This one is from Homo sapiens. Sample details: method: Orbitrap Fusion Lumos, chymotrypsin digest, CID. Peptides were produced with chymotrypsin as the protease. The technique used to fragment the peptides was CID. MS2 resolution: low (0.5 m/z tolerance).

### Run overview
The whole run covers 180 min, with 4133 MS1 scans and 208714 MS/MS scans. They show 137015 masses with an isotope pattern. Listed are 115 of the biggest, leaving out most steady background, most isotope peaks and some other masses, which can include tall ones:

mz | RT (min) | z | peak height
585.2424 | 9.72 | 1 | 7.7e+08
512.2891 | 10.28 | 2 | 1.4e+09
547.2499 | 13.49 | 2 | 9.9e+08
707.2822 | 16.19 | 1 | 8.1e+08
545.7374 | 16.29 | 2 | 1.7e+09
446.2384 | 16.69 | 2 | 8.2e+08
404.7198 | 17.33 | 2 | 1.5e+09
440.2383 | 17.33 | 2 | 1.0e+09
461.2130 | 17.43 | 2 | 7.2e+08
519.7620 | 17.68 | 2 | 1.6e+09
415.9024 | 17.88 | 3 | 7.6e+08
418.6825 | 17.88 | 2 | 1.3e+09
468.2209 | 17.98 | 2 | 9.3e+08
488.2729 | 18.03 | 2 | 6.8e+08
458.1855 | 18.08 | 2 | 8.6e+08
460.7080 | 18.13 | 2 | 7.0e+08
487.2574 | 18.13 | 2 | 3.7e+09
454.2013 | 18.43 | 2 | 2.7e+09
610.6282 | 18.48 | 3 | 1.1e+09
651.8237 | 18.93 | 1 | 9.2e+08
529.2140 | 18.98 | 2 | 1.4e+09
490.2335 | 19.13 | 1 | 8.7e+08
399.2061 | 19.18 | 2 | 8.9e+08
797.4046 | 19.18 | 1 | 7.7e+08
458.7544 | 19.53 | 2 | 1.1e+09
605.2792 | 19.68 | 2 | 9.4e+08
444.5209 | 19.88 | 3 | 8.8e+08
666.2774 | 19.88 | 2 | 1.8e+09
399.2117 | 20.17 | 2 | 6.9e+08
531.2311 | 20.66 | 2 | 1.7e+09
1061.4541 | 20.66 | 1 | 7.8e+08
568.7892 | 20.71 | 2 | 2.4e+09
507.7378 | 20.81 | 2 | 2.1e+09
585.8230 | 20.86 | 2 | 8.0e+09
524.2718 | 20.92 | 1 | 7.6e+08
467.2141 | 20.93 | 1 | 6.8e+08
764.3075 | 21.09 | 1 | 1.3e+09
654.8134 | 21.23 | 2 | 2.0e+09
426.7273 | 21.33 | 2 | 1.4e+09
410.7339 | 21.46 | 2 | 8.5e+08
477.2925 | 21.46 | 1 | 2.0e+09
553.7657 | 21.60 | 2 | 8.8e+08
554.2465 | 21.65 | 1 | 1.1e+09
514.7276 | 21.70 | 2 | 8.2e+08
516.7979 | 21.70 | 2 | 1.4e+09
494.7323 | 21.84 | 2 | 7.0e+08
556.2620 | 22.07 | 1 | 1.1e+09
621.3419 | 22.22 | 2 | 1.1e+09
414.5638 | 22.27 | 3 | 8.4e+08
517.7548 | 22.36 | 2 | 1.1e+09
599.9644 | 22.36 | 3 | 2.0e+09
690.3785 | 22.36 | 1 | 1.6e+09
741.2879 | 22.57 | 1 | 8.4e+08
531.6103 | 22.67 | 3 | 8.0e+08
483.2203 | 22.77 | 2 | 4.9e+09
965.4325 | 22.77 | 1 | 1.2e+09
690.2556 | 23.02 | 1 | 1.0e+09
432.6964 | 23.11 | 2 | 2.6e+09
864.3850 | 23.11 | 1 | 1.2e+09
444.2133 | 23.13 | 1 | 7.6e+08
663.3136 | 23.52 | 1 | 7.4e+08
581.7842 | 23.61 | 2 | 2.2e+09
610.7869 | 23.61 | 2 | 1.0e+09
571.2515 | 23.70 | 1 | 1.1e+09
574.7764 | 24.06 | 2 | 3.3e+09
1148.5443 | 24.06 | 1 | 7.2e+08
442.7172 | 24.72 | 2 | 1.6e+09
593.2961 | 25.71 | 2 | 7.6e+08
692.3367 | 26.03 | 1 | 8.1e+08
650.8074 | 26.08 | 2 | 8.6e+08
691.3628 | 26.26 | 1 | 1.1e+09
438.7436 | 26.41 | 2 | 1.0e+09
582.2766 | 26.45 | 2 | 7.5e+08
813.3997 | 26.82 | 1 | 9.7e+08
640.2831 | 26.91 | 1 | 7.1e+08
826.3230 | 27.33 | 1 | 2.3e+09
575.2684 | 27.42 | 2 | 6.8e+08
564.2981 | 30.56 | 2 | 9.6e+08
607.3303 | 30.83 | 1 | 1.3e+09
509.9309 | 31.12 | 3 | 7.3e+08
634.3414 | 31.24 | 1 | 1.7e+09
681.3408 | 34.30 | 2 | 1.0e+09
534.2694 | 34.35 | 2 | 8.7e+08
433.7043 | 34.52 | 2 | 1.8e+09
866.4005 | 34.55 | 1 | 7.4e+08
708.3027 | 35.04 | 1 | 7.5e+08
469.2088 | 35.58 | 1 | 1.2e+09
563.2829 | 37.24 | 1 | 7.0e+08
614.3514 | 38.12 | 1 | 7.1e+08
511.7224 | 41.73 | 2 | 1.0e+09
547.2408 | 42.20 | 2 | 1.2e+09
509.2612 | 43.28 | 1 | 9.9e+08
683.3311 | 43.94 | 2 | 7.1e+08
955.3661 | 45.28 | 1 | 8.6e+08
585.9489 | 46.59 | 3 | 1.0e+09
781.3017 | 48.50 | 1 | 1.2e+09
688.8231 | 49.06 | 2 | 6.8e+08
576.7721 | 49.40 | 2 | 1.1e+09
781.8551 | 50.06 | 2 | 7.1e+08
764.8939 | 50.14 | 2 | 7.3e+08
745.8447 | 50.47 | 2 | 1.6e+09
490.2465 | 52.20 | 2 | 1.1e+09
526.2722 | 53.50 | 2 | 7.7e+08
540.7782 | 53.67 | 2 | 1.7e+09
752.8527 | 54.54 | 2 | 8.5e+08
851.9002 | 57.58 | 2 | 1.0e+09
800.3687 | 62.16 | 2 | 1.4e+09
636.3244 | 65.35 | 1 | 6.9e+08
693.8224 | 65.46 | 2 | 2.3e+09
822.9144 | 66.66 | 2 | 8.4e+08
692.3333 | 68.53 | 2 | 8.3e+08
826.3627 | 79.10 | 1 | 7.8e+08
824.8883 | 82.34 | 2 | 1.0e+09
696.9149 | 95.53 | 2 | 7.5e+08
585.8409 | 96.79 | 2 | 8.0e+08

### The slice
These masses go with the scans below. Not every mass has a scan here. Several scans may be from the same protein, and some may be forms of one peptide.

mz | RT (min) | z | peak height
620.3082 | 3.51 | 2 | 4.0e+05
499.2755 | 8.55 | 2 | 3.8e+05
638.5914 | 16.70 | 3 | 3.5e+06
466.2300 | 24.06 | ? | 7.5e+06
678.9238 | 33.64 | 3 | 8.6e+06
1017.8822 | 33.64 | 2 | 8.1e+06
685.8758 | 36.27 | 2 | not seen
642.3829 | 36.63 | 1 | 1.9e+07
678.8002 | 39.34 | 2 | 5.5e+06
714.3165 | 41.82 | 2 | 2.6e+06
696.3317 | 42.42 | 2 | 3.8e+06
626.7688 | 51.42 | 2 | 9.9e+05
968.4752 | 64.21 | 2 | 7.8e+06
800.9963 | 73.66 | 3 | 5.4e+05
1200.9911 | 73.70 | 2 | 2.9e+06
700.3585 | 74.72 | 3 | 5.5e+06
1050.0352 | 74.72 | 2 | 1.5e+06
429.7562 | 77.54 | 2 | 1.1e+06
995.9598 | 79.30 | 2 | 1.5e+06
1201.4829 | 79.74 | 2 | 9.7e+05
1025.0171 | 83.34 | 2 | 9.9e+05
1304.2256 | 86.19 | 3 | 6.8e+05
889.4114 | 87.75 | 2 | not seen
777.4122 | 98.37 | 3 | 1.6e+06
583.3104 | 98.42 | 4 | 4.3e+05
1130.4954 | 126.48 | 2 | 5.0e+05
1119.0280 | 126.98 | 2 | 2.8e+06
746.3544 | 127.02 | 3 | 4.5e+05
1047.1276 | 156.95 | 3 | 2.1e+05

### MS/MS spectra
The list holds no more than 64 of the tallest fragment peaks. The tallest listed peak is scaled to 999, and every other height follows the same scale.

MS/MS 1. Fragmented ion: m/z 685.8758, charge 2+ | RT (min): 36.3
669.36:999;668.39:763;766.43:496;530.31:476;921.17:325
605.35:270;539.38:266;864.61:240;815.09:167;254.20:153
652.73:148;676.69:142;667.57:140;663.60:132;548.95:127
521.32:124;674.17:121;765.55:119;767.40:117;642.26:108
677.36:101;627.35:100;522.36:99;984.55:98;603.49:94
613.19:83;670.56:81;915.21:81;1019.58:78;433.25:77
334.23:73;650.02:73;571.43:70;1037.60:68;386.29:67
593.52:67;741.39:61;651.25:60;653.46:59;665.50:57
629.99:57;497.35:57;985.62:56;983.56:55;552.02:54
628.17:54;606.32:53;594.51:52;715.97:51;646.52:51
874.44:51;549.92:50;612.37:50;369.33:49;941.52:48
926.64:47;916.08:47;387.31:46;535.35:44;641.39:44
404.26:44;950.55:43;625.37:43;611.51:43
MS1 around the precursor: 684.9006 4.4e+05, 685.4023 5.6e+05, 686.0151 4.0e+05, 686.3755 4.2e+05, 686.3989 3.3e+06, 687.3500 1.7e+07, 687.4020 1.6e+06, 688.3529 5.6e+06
Possible peptides:
1. RLVKGPDPSSPAF, high, 99%
Fragment assignments: b7 (766.43); y6 (605.35); parent-H2O++ (676.69); b7 13C (767.40); y10-H2O (984.55); b12++ (603.49); b10-H2O (1019.58); y3 (334.23); b10 (1037.60); b4 (497.35); y10-H2O 13C (985.62); y6 13C (606.32); y9 (874.44); b3 (369.33); b9 (950.55)

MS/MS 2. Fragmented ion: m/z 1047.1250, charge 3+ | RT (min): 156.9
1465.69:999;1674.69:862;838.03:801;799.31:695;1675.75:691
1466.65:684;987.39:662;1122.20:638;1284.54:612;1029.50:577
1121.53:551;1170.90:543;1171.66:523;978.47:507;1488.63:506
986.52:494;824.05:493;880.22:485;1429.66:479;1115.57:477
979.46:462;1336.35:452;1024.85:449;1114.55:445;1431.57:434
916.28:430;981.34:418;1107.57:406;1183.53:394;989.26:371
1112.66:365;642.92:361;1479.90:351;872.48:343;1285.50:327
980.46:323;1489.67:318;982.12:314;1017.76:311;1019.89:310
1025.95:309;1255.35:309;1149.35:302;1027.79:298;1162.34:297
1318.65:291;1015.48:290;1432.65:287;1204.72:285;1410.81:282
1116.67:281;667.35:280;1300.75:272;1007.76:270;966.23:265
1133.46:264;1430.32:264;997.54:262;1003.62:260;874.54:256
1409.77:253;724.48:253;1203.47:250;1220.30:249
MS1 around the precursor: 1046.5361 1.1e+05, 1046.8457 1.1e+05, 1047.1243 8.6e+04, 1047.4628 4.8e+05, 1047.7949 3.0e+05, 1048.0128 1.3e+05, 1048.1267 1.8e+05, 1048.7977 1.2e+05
Possible peptides:
1. AGNGIIC(cam)GEDTDLDGWPNENLVC(cam)VAN(deam)ATY, fairly high, 85%
2. none of these, very low, 15%
Fragment assignments: y13 (1465.69); b16 (1674.69); b16++ (838.03); y7 (799.31); b16 13C (1675.75); y13 13C (1466.65); b10 (987.39); b21++ (1121.53); b22++ (1170.90); b15 (1488.63); b25++ (1336.35); b14 (1431.57); b21-H2O++ (1112.66); b28++ (1479.90); b9 (872.48); b15 13C (1489.67); b14 13C (1432.65); b24++ (1300.75); b19++ (1007.76); b12 (1203.47)

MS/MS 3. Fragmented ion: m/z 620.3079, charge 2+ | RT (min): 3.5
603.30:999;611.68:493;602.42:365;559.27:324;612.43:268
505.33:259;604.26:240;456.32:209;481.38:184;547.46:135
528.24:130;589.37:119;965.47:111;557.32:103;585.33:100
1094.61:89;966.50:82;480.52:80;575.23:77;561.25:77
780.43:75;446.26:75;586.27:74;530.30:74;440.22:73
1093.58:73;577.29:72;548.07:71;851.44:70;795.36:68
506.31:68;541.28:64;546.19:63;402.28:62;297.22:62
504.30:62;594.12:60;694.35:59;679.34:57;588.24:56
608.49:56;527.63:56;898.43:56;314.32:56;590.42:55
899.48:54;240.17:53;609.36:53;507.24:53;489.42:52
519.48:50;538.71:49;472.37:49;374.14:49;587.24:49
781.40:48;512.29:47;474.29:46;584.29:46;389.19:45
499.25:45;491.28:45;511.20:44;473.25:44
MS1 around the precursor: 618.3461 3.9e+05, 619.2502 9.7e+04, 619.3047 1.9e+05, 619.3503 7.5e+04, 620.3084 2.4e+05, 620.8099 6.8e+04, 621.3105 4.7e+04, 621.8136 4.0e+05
Possible peptides:
1. GQGVEHATANKQ, high, 99%
Fragment assignments: parent-H2O++ (611.68); b11++ (547.46); y10++ (528.24); b10 (965.47); b10 13C (966.50); y5 (561.25); b8 (780.43); b11 (1093.58); b9 (851.44); b7 (679.34); b6 (608.49); y8 (898.43); a4 (314.32); b8 13C (781.40); y3 (389.19)

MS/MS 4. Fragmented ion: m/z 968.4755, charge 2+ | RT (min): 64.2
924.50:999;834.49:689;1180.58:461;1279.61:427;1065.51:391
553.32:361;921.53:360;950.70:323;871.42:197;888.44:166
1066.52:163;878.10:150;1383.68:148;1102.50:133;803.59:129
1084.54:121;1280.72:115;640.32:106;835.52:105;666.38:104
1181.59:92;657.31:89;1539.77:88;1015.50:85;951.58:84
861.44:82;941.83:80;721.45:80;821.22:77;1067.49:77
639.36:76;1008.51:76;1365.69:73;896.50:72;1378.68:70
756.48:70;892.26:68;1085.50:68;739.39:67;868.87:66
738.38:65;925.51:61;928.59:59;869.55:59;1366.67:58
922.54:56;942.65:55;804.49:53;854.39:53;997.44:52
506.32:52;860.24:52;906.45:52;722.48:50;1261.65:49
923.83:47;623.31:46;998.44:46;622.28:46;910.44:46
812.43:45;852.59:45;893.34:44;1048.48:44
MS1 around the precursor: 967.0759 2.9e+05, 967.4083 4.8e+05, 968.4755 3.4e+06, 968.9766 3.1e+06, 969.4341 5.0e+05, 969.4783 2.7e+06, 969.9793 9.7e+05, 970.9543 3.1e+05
Possible peptides:
1. TLDNNVVN(deam)GSSPAIRTNY, high, 99%
Fragment assignments: y7 (834.49); y11 (1180.58); y12 (1279.61); y10 (1065.51); y4 (553.32); y8 (921.53); b8 (871.42); y10 13C (1066.52); b17++ (878.10); b14 (1383.68); b11 (1102.50); b11-H2O (1084.54); y12 13C (1280.72); b6-NH3 (640.32); y7 13C (835.52); y5 (666.38); b6 (657.31); b15 (1539.77); b10 (1015.50); y16++ (861.44); b6-H2O (639.36); y9 (1008.51); b14-H2O (1365.69); y13 (1378.68); b7 (756.48); b7-NH3 (739.39); b7-H2O (738.38); b9 (928.59); y8 13C (922.54); b8-NH3 (854.39); b10-H2O (997.44); y12-H2O (1261.65); b9-H2O (910.44); y10-NH3 (1048.48)

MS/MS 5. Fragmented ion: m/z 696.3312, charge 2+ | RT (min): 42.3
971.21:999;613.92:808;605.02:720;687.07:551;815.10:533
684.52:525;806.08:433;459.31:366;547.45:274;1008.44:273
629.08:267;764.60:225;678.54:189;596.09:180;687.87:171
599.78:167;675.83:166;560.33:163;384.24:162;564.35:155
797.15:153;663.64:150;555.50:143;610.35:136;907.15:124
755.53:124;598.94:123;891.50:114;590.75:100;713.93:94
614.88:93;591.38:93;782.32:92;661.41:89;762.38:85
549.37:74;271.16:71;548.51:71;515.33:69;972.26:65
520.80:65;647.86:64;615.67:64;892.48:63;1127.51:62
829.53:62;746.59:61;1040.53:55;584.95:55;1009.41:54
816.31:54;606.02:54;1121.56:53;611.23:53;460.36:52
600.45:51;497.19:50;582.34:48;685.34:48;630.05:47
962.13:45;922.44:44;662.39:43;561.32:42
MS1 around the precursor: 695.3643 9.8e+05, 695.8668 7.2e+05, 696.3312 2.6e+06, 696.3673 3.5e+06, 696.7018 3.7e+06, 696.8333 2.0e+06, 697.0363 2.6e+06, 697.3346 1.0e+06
Possible peptides:
1. NRIPESGGDNSVF, high, 99%
Fragment assignments: b12++ (613.92); parent-H2O++ (687.07); y10 (1008.44); b3 (384.24); b11++ or y5-NH3 (564.35); b5 (610.35); y8 (782.32); b2 (271.16); b11 (1127.51); b10 (1040.53); y10 13C (1009.41); y11 (1121.56); b5 13C (611.23); a5 (582.34)

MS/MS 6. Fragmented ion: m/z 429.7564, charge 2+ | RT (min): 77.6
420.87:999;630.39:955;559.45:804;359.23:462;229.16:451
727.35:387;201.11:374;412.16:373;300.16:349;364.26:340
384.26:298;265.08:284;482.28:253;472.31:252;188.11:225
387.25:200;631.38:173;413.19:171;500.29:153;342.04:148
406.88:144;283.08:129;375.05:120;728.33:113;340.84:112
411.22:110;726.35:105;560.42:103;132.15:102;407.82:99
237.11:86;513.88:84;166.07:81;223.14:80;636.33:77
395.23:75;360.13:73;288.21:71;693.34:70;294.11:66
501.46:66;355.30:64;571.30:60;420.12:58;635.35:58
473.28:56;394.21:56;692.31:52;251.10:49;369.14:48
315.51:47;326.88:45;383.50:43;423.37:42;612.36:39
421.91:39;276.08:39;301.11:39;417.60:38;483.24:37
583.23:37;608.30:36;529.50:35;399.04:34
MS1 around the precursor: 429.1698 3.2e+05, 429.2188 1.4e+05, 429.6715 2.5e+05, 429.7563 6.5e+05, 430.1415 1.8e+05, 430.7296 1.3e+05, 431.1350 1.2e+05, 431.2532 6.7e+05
Possible peptides:
1. DLASIARL, high, 99%
Fragment assignments: parent-H2O++ (420.87); y6 (630.39); y5 (559.45); y3 (359.23); b2 (229.16); b7 (727.35); a2 (201.11); b3 (300.16); b7++ (364.26); b5-H2O (482.28); y4 (472.31); b4 (387.25); y6 13C (631.38); b5 (500.29); b7 13C (728.33); y5 13C (560.42); y1 (132.15); y3 13C (360.13); y2 (288.21); b5 13C (501.46); b6 (571.30); y4 13C (473.28); b4-H2O (369.14); y6-H2O (612.36); b5-H2O 13C (483.24)

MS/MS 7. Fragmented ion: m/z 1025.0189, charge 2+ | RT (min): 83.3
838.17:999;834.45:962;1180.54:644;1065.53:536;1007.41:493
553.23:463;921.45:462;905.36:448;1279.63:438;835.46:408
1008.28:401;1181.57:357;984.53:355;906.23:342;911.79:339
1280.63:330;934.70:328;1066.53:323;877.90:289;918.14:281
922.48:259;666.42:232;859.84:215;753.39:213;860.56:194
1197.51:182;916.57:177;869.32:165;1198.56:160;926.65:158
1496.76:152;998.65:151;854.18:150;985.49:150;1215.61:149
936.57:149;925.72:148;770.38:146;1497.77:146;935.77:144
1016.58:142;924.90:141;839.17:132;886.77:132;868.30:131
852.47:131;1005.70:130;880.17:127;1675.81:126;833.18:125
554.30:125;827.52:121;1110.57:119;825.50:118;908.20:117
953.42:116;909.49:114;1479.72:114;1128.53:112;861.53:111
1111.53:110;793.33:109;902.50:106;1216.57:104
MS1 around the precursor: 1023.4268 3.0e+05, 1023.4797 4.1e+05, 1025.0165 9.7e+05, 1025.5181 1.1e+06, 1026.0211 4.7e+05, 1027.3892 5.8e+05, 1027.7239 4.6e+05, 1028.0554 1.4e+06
Against scan 4, this peptide measures about 113.09 Da heavier. Shared peaks include that scan's y4, y5, y7, y8, y10, y11 and y12. Moved by the same mass: that scan's b6 to 770.38 (b7 here), b7 to 869.32 (b8 here), b8 to 984.53 (b9 here), b10 to 1128.53 (b11 here), b11 to 1215.61 (b12 here).
Possible peptides:
1. LTLDNNVVN(deam)GSSPAIRTNY, high, 99%
Fragment assignments: y7 (834.45); y11 (1180.54); y10 (1065.53); y4 (553.23); y8 (921.45); y12 (1279.63); y7 13C (835.46); y11 13C (1181.57); b9 (984.53); y12 13C (1280.63); b18++ (934.70); y10 13C (1066.53); y17++ (918.14); y8 13C (922.48); y5 (666.42); b7-NH3 (753.39); b12-H2O (1197.51); b8 (869.32); b15 (1496.76); b9 13C (985.49); b12 (1215.61); b7 (770.38); b15 13C (1497.77); b8-NH3 (852.47); y4 13C (554.30); b11-H2O (1110.57); b15-NH3 (1479.72); b11 (1128.53); b12 13C (1216.57)

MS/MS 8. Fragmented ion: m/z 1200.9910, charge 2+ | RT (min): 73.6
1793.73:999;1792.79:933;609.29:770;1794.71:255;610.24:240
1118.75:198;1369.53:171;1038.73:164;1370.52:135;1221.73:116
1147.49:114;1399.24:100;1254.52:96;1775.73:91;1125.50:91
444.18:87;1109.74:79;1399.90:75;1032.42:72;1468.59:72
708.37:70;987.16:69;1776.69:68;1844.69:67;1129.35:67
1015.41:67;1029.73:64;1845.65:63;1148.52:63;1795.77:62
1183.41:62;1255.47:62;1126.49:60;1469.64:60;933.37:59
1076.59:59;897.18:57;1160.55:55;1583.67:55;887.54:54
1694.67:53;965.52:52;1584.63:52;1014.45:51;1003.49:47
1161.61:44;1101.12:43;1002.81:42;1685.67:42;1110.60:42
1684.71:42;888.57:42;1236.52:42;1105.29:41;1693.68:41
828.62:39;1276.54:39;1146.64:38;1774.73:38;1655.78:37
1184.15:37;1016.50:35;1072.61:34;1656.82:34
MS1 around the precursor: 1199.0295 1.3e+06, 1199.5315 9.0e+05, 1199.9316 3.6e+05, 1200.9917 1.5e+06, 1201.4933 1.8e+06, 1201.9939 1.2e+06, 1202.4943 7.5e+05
Possible peptides:
1. SGNGIQC(cam)TDVDEC(cam)KEVPDAC(cam)F, high, 99%
Fragment assignments: b16 13C (1793.73); b16 (1792.79); y5 (609.29); y5 13C (610.24); b20++ (1118.75); y11 (1369.53); b19++ (1038.73); y11 13C (1370.52); b11 (1147.49); y10 (1254.52); b16-NH3 (1775.73); y9 (1125.50); b10 (1032.42); y12 (1468.59); y6 (708.37); b16-NH3 13C (1776.69); y15 (1844.69); b10-NH3 (1015.41); y15 13C (1845.65); b11 13C (1148.52); y10 13C (1255.47); y9 13C (1126.49); y12 13C (1469.64); b9 (933.37); y13 (1583.67); b15 13C (1694.67); y8 (965.52); y13 13C (1584.63); b10-H2O (1014.45); y14 13C (1685.67); y14 (1684.71); y10-H2O (1236.52); b15 (1693.68); b12 (1276.54); b16-H2O (1774.73); b10-NH3 13C (1016.50)

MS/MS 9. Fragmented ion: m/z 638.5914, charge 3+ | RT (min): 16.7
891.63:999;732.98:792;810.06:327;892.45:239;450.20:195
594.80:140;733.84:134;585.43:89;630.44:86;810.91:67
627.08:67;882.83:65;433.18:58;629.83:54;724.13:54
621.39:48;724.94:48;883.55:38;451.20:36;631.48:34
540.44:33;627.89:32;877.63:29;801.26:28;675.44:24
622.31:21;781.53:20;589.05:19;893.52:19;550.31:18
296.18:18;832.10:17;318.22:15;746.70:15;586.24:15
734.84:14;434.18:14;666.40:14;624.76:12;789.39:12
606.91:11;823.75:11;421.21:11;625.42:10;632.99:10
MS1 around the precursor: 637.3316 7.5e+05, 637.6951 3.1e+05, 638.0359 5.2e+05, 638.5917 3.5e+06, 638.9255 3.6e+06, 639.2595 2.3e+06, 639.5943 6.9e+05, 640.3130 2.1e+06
Possible peptides:
1. NHNGEHRC(cam)ENTDPGYN, high, 99%
Fragment assignments: b15++ (891.63); b12++ (732.98); b14++ (810.06); y4 (450.20); b15+++ or y15-H2O+++ (594.80); y4-NH3 (433.18); y4 13C (451.20); b11++ (675.44); b13++ (781.53); y4-NH3 13C (434.18)

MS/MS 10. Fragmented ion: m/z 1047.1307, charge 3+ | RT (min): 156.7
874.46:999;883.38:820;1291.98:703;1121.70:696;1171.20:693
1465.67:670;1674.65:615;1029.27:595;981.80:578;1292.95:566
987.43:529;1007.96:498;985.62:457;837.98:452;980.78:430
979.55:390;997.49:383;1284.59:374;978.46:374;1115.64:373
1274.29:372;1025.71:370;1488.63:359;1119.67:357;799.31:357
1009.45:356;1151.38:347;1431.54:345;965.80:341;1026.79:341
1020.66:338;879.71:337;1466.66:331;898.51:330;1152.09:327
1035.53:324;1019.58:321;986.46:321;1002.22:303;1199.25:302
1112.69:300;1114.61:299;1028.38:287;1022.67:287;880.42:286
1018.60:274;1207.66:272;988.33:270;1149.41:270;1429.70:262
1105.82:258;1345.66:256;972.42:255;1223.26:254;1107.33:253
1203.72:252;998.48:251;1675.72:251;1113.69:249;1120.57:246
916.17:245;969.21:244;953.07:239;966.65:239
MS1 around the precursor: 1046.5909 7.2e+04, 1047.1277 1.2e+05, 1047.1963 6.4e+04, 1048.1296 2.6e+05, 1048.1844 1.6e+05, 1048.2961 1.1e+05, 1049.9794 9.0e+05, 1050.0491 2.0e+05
Same precursor as scan 2 and at about the same time. Shared peaks include scan 2's b15, b16, b16++, b19++, b21++, b22++, y7 and y13.
Possible peptides:
1. AGNGIIC(cam)GEDTDLDGWPNENLVC(cam)VAN(deam)ATY, fairly high, 85%
2. none of these, very low, 15%
Fragment assignments: b21++ (1121.70); b22++ (1171.20); y13 (1465.67); b16 (1674.65); b10 (987.43); b19++ (1007.96); b16++ (837.98); b15 (1488.63); y7 (799.31); b14 (1431.54); y13 13C (1466.66); y8 (898.51); y8-H2O (880.42); b10 13C (988.33); b16 13C (1675.72)

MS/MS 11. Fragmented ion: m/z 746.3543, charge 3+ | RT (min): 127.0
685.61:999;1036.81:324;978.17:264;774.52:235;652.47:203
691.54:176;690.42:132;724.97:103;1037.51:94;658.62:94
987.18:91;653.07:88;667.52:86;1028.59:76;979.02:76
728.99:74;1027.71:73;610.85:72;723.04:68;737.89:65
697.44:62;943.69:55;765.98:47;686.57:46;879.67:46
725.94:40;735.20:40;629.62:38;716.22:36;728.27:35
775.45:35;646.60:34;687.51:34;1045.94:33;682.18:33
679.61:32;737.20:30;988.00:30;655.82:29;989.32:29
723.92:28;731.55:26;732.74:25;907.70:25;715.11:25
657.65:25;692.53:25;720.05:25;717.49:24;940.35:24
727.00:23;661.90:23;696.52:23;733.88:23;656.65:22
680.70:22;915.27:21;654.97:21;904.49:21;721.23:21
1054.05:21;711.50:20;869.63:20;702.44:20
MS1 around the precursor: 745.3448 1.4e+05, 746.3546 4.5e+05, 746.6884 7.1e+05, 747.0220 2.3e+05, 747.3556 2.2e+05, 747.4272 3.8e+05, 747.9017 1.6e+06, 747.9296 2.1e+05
Possible peptides:
1. IDC(cam)EKMENAELDVPIQSVF, high, 99%
Fragment assignments: b18++ (1036.81); b17-H2O++ (978.17); b13++ (774.52); y6 (690.42); b12++ (724.97); b17++ (987.18); b11++ (667.52); y8 (904.49)

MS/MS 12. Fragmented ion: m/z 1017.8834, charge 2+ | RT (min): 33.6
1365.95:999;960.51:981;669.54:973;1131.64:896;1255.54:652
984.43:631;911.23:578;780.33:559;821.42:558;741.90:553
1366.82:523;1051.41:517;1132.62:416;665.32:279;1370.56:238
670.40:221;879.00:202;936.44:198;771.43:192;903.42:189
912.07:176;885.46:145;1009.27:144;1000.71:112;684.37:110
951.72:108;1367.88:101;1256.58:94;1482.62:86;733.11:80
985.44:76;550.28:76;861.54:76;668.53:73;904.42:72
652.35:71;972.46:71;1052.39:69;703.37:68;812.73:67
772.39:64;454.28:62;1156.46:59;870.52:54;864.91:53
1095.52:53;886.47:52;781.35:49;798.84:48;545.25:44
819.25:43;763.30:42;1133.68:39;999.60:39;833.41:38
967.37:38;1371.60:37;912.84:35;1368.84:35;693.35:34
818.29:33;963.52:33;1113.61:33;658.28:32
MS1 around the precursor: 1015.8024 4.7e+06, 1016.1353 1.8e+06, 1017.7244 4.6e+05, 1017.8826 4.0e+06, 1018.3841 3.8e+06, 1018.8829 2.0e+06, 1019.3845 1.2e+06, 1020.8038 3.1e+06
Possible peptides:
1. DYDRDDVGDRC(cam)DNC(cam)PY, high, 99%
Fragment assignments: y15++ (960.51); y10 (1255.54); y7 (984.43); b6 (780.33); y13++ (821.42); b12++ (741.90); b9 (1051.41); b5 (665.32); y11 (1370.56); y14++ or b14++ (879.00); b8 (936.44); b11++ (684.37); y10 13C (1256.58); b12 (1482.62); y7 13C (985.44); b4 (550.28); b9 13C (1052.39); y9 (1156.46); b6 13C (781.35); b6-NH3 (763.30); y7-NH3 (967.37); y11 13C (1371.60)

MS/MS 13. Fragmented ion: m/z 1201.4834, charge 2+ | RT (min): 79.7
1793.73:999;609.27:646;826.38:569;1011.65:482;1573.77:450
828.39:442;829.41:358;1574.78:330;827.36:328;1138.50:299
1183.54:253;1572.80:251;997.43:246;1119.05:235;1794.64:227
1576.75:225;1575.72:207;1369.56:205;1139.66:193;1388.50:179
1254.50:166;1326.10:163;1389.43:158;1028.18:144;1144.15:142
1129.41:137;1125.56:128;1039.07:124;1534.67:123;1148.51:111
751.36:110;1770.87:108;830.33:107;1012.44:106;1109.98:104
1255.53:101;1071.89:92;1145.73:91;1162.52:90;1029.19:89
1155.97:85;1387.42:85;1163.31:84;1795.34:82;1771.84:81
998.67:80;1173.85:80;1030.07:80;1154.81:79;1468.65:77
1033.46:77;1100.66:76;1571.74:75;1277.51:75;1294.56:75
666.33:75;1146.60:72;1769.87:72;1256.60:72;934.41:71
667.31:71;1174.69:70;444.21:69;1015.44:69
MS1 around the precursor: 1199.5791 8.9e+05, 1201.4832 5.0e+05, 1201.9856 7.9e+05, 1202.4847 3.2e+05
Relative to scan 8, this peptide measures about 0.98 Da heavier. Shared peaks include scan 8's b19++, b20++, y5, y9, y10, y11 and y12.
Possible peptides:
1. SGN(deam)GIQC(cam)TDVDEC(cam)KEVPDAC(cam)F, medium, 80%
2. none of these, very low, 20%
Fragment assignments: b16 (1793.73); y5 (609.27); b20++ (1119.05); b16 13C (1794.64); y11 (1369.56); y10 (1254.50); y19++ (1129.41); y9 (1125.56); b19++ (1039.07); b11 (1148.51); y10 13C (1255.53); y18++ (1071.89); y12 (1468.65); b10 (1033.46); b12 (1277.51); b9 (934.41); b10-H2O (1015.44)

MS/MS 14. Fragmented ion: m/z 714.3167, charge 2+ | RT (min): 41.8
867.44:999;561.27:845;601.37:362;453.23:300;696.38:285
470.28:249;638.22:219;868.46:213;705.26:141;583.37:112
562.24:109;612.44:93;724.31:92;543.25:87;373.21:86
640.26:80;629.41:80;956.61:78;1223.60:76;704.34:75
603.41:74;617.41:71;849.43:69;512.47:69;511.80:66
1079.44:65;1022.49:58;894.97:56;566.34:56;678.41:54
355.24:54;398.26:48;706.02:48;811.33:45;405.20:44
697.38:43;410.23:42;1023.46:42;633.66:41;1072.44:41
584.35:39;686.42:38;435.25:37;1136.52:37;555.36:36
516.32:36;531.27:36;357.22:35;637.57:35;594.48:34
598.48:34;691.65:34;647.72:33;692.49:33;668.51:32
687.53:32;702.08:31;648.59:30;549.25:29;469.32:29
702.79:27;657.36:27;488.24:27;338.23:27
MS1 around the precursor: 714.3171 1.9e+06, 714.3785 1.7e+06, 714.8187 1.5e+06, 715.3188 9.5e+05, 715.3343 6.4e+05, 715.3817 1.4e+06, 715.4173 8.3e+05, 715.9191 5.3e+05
Possible peptides:
1. AGVKC(cam)TSYPDGSW, high, 99%
Fragment assignments: b8 (867.44); y5 (561.27); b8 13C (868.46); parent-H2O++ (705.26); y5 13C (562.24); b12++ (612.44); y6 (724.31); y5-H2O (543.25); b12 (1223.60); b7 (704.34); b6 (617.41); b8-H2O (849.43); b10 (1079.44); y7 (811.33); y9 (1072.44); b7-H2O (686.42); b11 (1136.52); b5 (516.32); a5 (488.24); b4-H2O (338.23)

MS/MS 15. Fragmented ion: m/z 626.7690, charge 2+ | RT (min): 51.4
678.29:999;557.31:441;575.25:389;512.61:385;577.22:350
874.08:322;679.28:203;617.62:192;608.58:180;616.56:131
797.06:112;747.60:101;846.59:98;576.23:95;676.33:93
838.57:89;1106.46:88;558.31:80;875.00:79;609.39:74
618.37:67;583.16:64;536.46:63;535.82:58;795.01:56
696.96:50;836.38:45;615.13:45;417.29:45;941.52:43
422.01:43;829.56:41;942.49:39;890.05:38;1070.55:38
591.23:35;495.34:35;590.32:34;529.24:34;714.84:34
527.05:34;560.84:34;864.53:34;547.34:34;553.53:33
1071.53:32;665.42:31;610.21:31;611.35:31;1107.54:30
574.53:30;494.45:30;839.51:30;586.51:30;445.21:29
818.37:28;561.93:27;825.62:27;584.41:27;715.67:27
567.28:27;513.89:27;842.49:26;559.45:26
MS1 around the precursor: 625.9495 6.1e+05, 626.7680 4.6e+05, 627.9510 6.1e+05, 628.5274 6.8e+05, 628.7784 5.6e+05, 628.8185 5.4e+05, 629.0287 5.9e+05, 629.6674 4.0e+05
Possible peptides:
1. DIC(cam)SVTC(cam)GGGVQ, fairly high, 90%
Fragment assignments: y7 (678.29); b5-H2O (557.31); b5 (575.25); y6 (577.22); y7 13C (679.28); parent-H2O++ (617.62); b5 13C (576.23); b6 (676.33); b11 (1106.46); b5-H2O 13C (558.31); b7 (836.38); y5 (417.29); a5 (547.34); b11 13C (1107.54); b7-H2O (818.37)

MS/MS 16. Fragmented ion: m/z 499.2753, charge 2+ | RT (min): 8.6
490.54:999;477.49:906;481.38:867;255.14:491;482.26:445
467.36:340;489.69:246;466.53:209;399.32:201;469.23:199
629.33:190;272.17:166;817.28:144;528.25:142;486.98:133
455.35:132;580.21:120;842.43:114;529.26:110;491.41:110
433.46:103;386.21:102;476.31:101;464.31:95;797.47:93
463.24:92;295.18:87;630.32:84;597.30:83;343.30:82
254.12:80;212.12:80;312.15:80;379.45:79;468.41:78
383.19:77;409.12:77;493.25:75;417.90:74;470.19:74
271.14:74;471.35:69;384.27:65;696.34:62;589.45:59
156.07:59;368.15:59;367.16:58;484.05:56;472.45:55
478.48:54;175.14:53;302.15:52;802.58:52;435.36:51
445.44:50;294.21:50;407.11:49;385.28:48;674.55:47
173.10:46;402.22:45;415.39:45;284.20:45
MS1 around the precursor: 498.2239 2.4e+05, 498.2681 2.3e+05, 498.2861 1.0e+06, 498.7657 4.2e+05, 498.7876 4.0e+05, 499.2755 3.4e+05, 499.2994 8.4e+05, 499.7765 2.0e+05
Possible peptides:
1. SLTVQGKQH, high, 99%
Fragment assignments: parent-H2O++ (490.54); y7++ (399.32); y4 (469.23); y5-NH3 (580.21); b8 (842.43); y7 (797.47); y5 (597.30); b4-H2O (383.19); y4 13C (470.19); y1 (156.07); b3 (302.15); a2 (173.10)

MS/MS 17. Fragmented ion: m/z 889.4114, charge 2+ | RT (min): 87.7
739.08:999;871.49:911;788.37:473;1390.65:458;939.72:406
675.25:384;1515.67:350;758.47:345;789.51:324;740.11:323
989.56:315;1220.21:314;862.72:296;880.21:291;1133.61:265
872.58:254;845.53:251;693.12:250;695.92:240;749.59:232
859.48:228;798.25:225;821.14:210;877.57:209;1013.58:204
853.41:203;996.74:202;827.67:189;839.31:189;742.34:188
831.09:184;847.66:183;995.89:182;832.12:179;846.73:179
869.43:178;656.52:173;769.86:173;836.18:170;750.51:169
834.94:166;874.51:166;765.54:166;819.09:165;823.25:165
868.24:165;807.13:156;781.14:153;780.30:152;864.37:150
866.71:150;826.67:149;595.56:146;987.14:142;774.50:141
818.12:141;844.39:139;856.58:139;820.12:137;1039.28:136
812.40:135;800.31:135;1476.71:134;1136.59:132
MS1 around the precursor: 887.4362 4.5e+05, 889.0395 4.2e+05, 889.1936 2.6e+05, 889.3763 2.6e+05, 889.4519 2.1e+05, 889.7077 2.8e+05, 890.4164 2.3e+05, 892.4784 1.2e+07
Possible peptides:
1. NC(cam)LPC(cam)PPRFTGSQPF, high, 98%
Fragment assignments: y12 (1390.65); y8 (939.72); b13 (1515.67); b13++ (758.47); y10 (1133.61); y12++ (695.92); b7 (839.31); b6 (742.34)

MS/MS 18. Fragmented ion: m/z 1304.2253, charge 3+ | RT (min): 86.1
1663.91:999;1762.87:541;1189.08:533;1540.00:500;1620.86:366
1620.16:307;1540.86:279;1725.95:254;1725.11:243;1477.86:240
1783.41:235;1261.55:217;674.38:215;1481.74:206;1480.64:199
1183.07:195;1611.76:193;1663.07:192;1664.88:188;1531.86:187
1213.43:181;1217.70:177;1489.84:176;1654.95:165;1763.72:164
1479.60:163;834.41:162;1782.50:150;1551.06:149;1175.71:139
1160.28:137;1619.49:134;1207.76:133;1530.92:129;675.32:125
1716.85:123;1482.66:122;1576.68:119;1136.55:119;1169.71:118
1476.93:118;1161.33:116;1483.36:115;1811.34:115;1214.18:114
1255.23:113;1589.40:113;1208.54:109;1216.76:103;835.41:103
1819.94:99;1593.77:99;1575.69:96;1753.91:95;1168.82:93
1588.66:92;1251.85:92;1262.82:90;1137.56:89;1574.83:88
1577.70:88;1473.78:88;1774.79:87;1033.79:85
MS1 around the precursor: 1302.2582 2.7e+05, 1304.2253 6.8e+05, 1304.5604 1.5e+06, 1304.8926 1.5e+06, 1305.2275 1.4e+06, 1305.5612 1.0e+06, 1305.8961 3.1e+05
Possible peptides:
1. C(cam)NNPTPQFGGKDC(cam)VGDVTENQIC(cam)NKQDC(cam)PIDGC(cam)L, low, 60%
2. none of these, low, 40%
Fragment assignments: y6 (674.38); b26++ (1481.74); y29++ (1663.07); y12 (1479.60); y7 (834.41); b28++ (1619.49); y26++ (1476.93); b22++ (1216.76); y7 13C (835.41); b14 (1575.69); y20++ (1168.82)

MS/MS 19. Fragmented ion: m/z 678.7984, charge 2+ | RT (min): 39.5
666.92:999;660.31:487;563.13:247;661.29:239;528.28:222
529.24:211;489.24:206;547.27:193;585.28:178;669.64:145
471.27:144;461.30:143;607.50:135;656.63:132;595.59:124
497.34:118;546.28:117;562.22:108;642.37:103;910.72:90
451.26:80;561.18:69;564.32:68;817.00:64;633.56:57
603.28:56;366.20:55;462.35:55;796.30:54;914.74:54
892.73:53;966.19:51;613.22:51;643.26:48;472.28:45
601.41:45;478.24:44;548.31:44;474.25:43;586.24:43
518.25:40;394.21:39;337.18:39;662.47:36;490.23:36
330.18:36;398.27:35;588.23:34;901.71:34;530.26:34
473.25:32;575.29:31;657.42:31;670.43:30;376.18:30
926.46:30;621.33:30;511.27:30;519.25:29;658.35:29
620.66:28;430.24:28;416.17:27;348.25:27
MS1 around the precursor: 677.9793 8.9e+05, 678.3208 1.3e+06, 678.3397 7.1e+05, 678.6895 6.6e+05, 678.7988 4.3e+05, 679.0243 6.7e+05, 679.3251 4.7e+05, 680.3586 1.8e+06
Possible peptides: not identified

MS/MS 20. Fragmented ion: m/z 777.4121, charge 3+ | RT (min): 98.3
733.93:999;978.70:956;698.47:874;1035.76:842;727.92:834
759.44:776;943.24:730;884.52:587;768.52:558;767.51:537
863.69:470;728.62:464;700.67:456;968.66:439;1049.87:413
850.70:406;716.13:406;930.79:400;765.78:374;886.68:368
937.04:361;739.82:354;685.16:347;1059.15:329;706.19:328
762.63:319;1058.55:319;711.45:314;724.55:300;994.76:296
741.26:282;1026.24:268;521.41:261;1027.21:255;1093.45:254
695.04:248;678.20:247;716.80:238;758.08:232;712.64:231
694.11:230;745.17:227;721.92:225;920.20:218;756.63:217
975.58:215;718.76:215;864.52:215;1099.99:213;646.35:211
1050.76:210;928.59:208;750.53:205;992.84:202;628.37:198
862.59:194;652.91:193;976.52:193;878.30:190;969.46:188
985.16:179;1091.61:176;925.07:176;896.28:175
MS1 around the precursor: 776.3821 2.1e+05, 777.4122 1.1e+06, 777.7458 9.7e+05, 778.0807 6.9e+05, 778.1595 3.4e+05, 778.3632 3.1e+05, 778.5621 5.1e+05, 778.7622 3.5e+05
Possible peptides:
1. TLQDSIRKVTEENKELANEL, high, 99%
Fragment assignments: b19+++ (733.93); b17++ (978.70); b18++ (1035.76); b16++ (943.24); b15++ (886.68); y16++ (937.04); y18+++ (706.19); y18++ (1058.55); y17++ (994.76); y12++ (695.04); b13++ (758.08); b19++ (1099.99)

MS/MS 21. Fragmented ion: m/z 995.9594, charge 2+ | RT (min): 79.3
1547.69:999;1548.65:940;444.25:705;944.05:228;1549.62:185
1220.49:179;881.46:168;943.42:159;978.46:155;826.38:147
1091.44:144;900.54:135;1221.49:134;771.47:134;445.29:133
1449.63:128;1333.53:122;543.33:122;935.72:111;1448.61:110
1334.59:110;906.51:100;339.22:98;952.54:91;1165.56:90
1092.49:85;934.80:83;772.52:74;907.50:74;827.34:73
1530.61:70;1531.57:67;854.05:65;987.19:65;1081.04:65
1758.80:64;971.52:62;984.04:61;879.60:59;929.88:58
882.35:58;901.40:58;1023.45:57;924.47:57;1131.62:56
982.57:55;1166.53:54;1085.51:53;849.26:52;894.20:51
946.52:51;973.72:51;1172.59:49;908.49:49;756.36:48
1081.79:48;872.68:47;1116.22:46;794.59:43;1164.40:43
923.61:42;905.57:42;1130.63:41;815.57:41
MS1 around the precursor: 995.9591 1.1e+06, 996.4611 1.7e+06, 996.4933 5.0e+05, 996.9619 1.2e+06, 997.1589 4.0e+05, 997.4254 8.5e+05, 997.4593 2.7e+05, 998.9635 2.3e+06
Possible peptides:
1. IDC(cam)EKMENAELDVPIQS, high, 99%
Fragment assignments: b13 (1547.69); b13 13C (1548.65); y4 (444.25); b10 (1220.49); b16++ (943.42); b9 (1091.44); y8 (900.54); b10 13C (1221.49); y7 (771.47); y4 13C (445.29); b11 (1333.53); y5 (543.33); b12 (1448.61); b11 13C (1334.59); b7 (906.51); b9 13C (1092.49); y7 13C (772.52); b7 13C (907.50); b13-NH3 (1530.61); b13-NH3 13C (1531.57); parent-H2O++ (987.19); y9 (971.52); y8 13C (901.40); y10 (1085.51)

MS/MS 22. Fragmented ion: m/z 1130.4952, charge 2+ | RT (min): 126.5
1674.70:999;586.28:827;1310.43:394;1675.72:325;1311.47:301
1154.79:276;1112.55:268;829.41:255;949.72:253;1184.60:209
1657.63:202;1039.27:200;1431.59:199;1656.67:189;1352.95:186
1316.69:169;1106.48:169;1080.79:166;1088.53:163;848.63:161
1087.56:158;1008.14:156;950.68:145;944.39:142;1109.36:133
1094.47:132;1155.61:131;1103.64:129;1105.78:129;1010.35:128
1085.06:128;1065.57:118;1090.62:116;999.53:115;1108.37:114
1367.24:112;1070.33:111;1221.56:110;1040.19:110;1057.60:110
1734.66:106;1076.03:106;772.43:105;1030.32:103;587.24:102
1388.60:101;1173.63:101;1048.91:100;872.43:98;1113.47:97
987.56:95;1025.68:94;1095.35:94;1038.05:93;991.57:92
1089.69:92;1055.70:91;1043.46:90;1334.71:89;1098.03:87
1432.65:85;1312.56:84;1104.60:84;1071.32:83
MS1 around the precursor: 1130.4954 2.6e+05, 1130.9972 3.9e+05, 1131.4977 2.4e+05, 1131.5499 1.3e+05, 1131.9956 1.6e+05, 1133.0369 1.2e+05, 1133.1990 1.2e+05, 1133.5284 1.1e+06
Relative to scan 2, this peptide measures about 879.38 Da lighter. Recurring here: that scan's b9, b10, b14 and b16. Shifted by that mass: scan 2's y13 to 586.28 (y5 here).
Possible peptides:
1. AGNGIIC(cam)GEDTDLDGWPNENL, fairly high, 90%
Fragment assignments: b16 (1674.70); y5 (586.28); b16 13C (1675.72); y7 (829.41); b16-H2O 13C (1657.63); b14 (1431.59); b16-H2O (1656.67); b13 (1316.69); b11 (1088.53); y8 (944.39); y9 (1057.60); y15 (1734.66); y6 (772.43); y5 13C (587.24); y12 (1388.60); b9 (872.43); b10 (987.56); b11 13C (1089.69); b14 13C (1432.65)

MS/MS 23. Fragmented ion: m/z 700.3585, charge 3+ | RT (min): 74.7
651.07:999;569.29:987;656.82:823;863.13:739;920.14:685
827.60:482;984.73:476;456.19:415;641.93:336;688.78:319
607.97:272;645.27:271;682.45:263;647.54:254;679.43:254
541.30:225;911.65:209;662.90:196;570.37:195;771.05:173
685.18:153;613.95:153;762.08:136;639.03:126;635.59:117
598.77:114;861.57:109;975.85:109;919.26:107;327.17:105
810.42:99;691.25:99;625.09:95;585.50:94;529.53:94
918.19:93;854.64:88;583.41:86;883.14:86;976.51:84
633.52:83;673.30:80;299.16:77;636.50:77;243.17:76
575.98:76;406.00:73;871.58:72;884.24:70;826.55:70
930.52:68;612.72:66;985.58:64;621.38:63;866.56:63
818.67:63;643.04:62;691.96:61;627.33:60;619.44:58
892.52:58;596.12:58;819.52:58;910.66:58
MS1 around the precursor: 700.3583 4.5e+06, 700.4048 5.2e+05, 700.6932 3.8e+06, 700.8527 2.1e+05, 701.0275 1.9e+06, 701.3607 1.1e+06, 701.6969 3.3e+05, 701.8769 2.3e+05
Against scan 20, the neutral mass is about 231.16 Da lighter. Shifted by that mass, divided by the ion's charge: scan 20's b15++ to 771.05 (b13++ here), b16++ to 827.60 (b14++ here), b17++ to 863.13 (b15++ here), b18++ to 920.14 (b16++ here), b19++ to 984.73 (b17++ here).
Possible peptides:
1. (pyro)-QDSIRKVTEENKELANEL, high, 99%
Fragment assignments: b17+++ (656.82); b15++ (863.13); b16++ (920.14); b14++ (827.60); b17++ (984.73); b8++ (456.19); y11++ (645.27); y5-H2O (541.30); b13++ (771.05); b16+++ (613.95); b13-H2O++ (762.08); b7 (810.42); b10++ (585.50); b5 (583.41); b11-H2O++ (633.52); y2-H2O (243.17); b7++ (406.00); y8 (930.52); y15+++ (596.12)

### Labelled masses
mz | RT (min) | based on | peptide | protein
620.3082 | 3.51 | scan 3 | GQGVEHATANKQ | THBS1
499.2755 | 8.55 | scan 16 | SLTVQGKQH | THBS1
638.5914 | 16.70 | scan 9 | NHNGEHRC(cam)ENTDPGYN | THBS1
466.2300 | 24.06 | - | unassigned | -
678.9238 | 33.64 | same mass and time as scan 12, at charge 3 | DYDRDDVGDRC(cam)DNC(cam)PY | THBS1
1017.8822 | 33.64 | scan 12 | DYDRDDVGDRC(cam)DNC(cam)PY | THBS1
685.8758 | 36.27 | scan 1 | RLVKGPDPSSPAF | THBS1
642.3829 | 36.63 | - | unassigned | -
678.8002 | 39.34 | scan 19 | unassigned | -
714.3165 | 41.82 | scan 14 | AGVKC(cam)TSYPDGSW | THBS1
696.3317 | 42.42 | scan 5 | NRIPESGGDNSVF | THBS1
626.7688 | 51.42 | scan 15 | DIC(cam)SVTC(cam)GGGVQ | THBS1
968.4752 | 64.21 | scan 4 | TLDNNVVN(deam)GSSPAIRTNY | THBS1
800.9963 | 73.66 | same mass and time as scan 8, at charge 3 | SGNGIQC(cam)TDVDEC(cam)KEVPDAC(cam)F | THBS1
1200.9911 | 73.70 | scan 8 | SGNGIQC(cam)TDVDEC(cam)KEVPDAC(cam)F | THBS1
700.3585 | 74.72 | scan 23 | (pyro)-QDSIRKVTEENKELANEL | THBS1
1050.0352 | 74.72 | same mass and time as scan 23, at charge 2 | (pyro)-QDSIRKVTEENKELANEL | THBS1
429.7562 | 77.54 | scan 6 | DLASIARL | THBS1
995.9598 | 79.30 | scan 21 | IDC(cam)EKMENAELDVPIQS | THBS1
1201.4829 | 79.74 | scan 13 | SGN(deam)GIQC(cam)TDVDEC(cam)KEVPDAC(cam)F (uncertain) | THBS1, if the peptide is right
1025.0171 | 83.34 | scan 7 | LTLDNNVVN(deam)GSSPAIRTNY | THBS1
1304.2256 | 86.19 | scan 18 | C(cam)NNPTPQFGGKDC(cam)VGDVTENQIC(cam)NKQDC(cam)PIDGC(cam)L (uncertain) | THBS1, if the peptide is right
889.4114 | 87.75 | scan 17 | NC(cam)LPC(cam)PPRFTGSQPF | THBS1
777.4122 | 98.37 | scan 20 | TLQDSIRKVTEENKELANEL | THBS1
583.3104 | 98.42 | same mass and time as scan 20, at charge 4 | TLQDSIRKVTEENKELANEL | THBS1
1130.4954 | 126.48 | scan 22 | AGNGIIC(cam)GEDTDLDGWPNENL | THBS1
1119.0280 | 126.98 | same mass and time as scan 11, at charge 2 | IDC(cam)EKMENAELDVPIQSVF | THBS1
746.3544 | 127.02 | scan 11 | IDC(cam)EKMENAELDVPIQSVF | THBS1
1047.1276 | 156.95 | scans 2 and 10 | AGNGIIC(cam)GEDTDLDGWPNENLVC(cam)VAN(deam)ATY | THBS1

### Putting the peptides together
- Scans 1, 2, 3, 4, 5, 6, 7, 8, 9, 10, 11, 12, 14, 15, 16, 17, 20, 21, 22 and 23: 19 peptides of Thrombospondin-1 (THBS1, P07996). These scans cover residues 19-31, 47-59, 131-139, 169-187, 190-197, 240-258, 293-312, 502-513, 558-570, 580-642, 683-711 and 764-779 of its 1170 residues. Scans 13 and 18 may belong here too.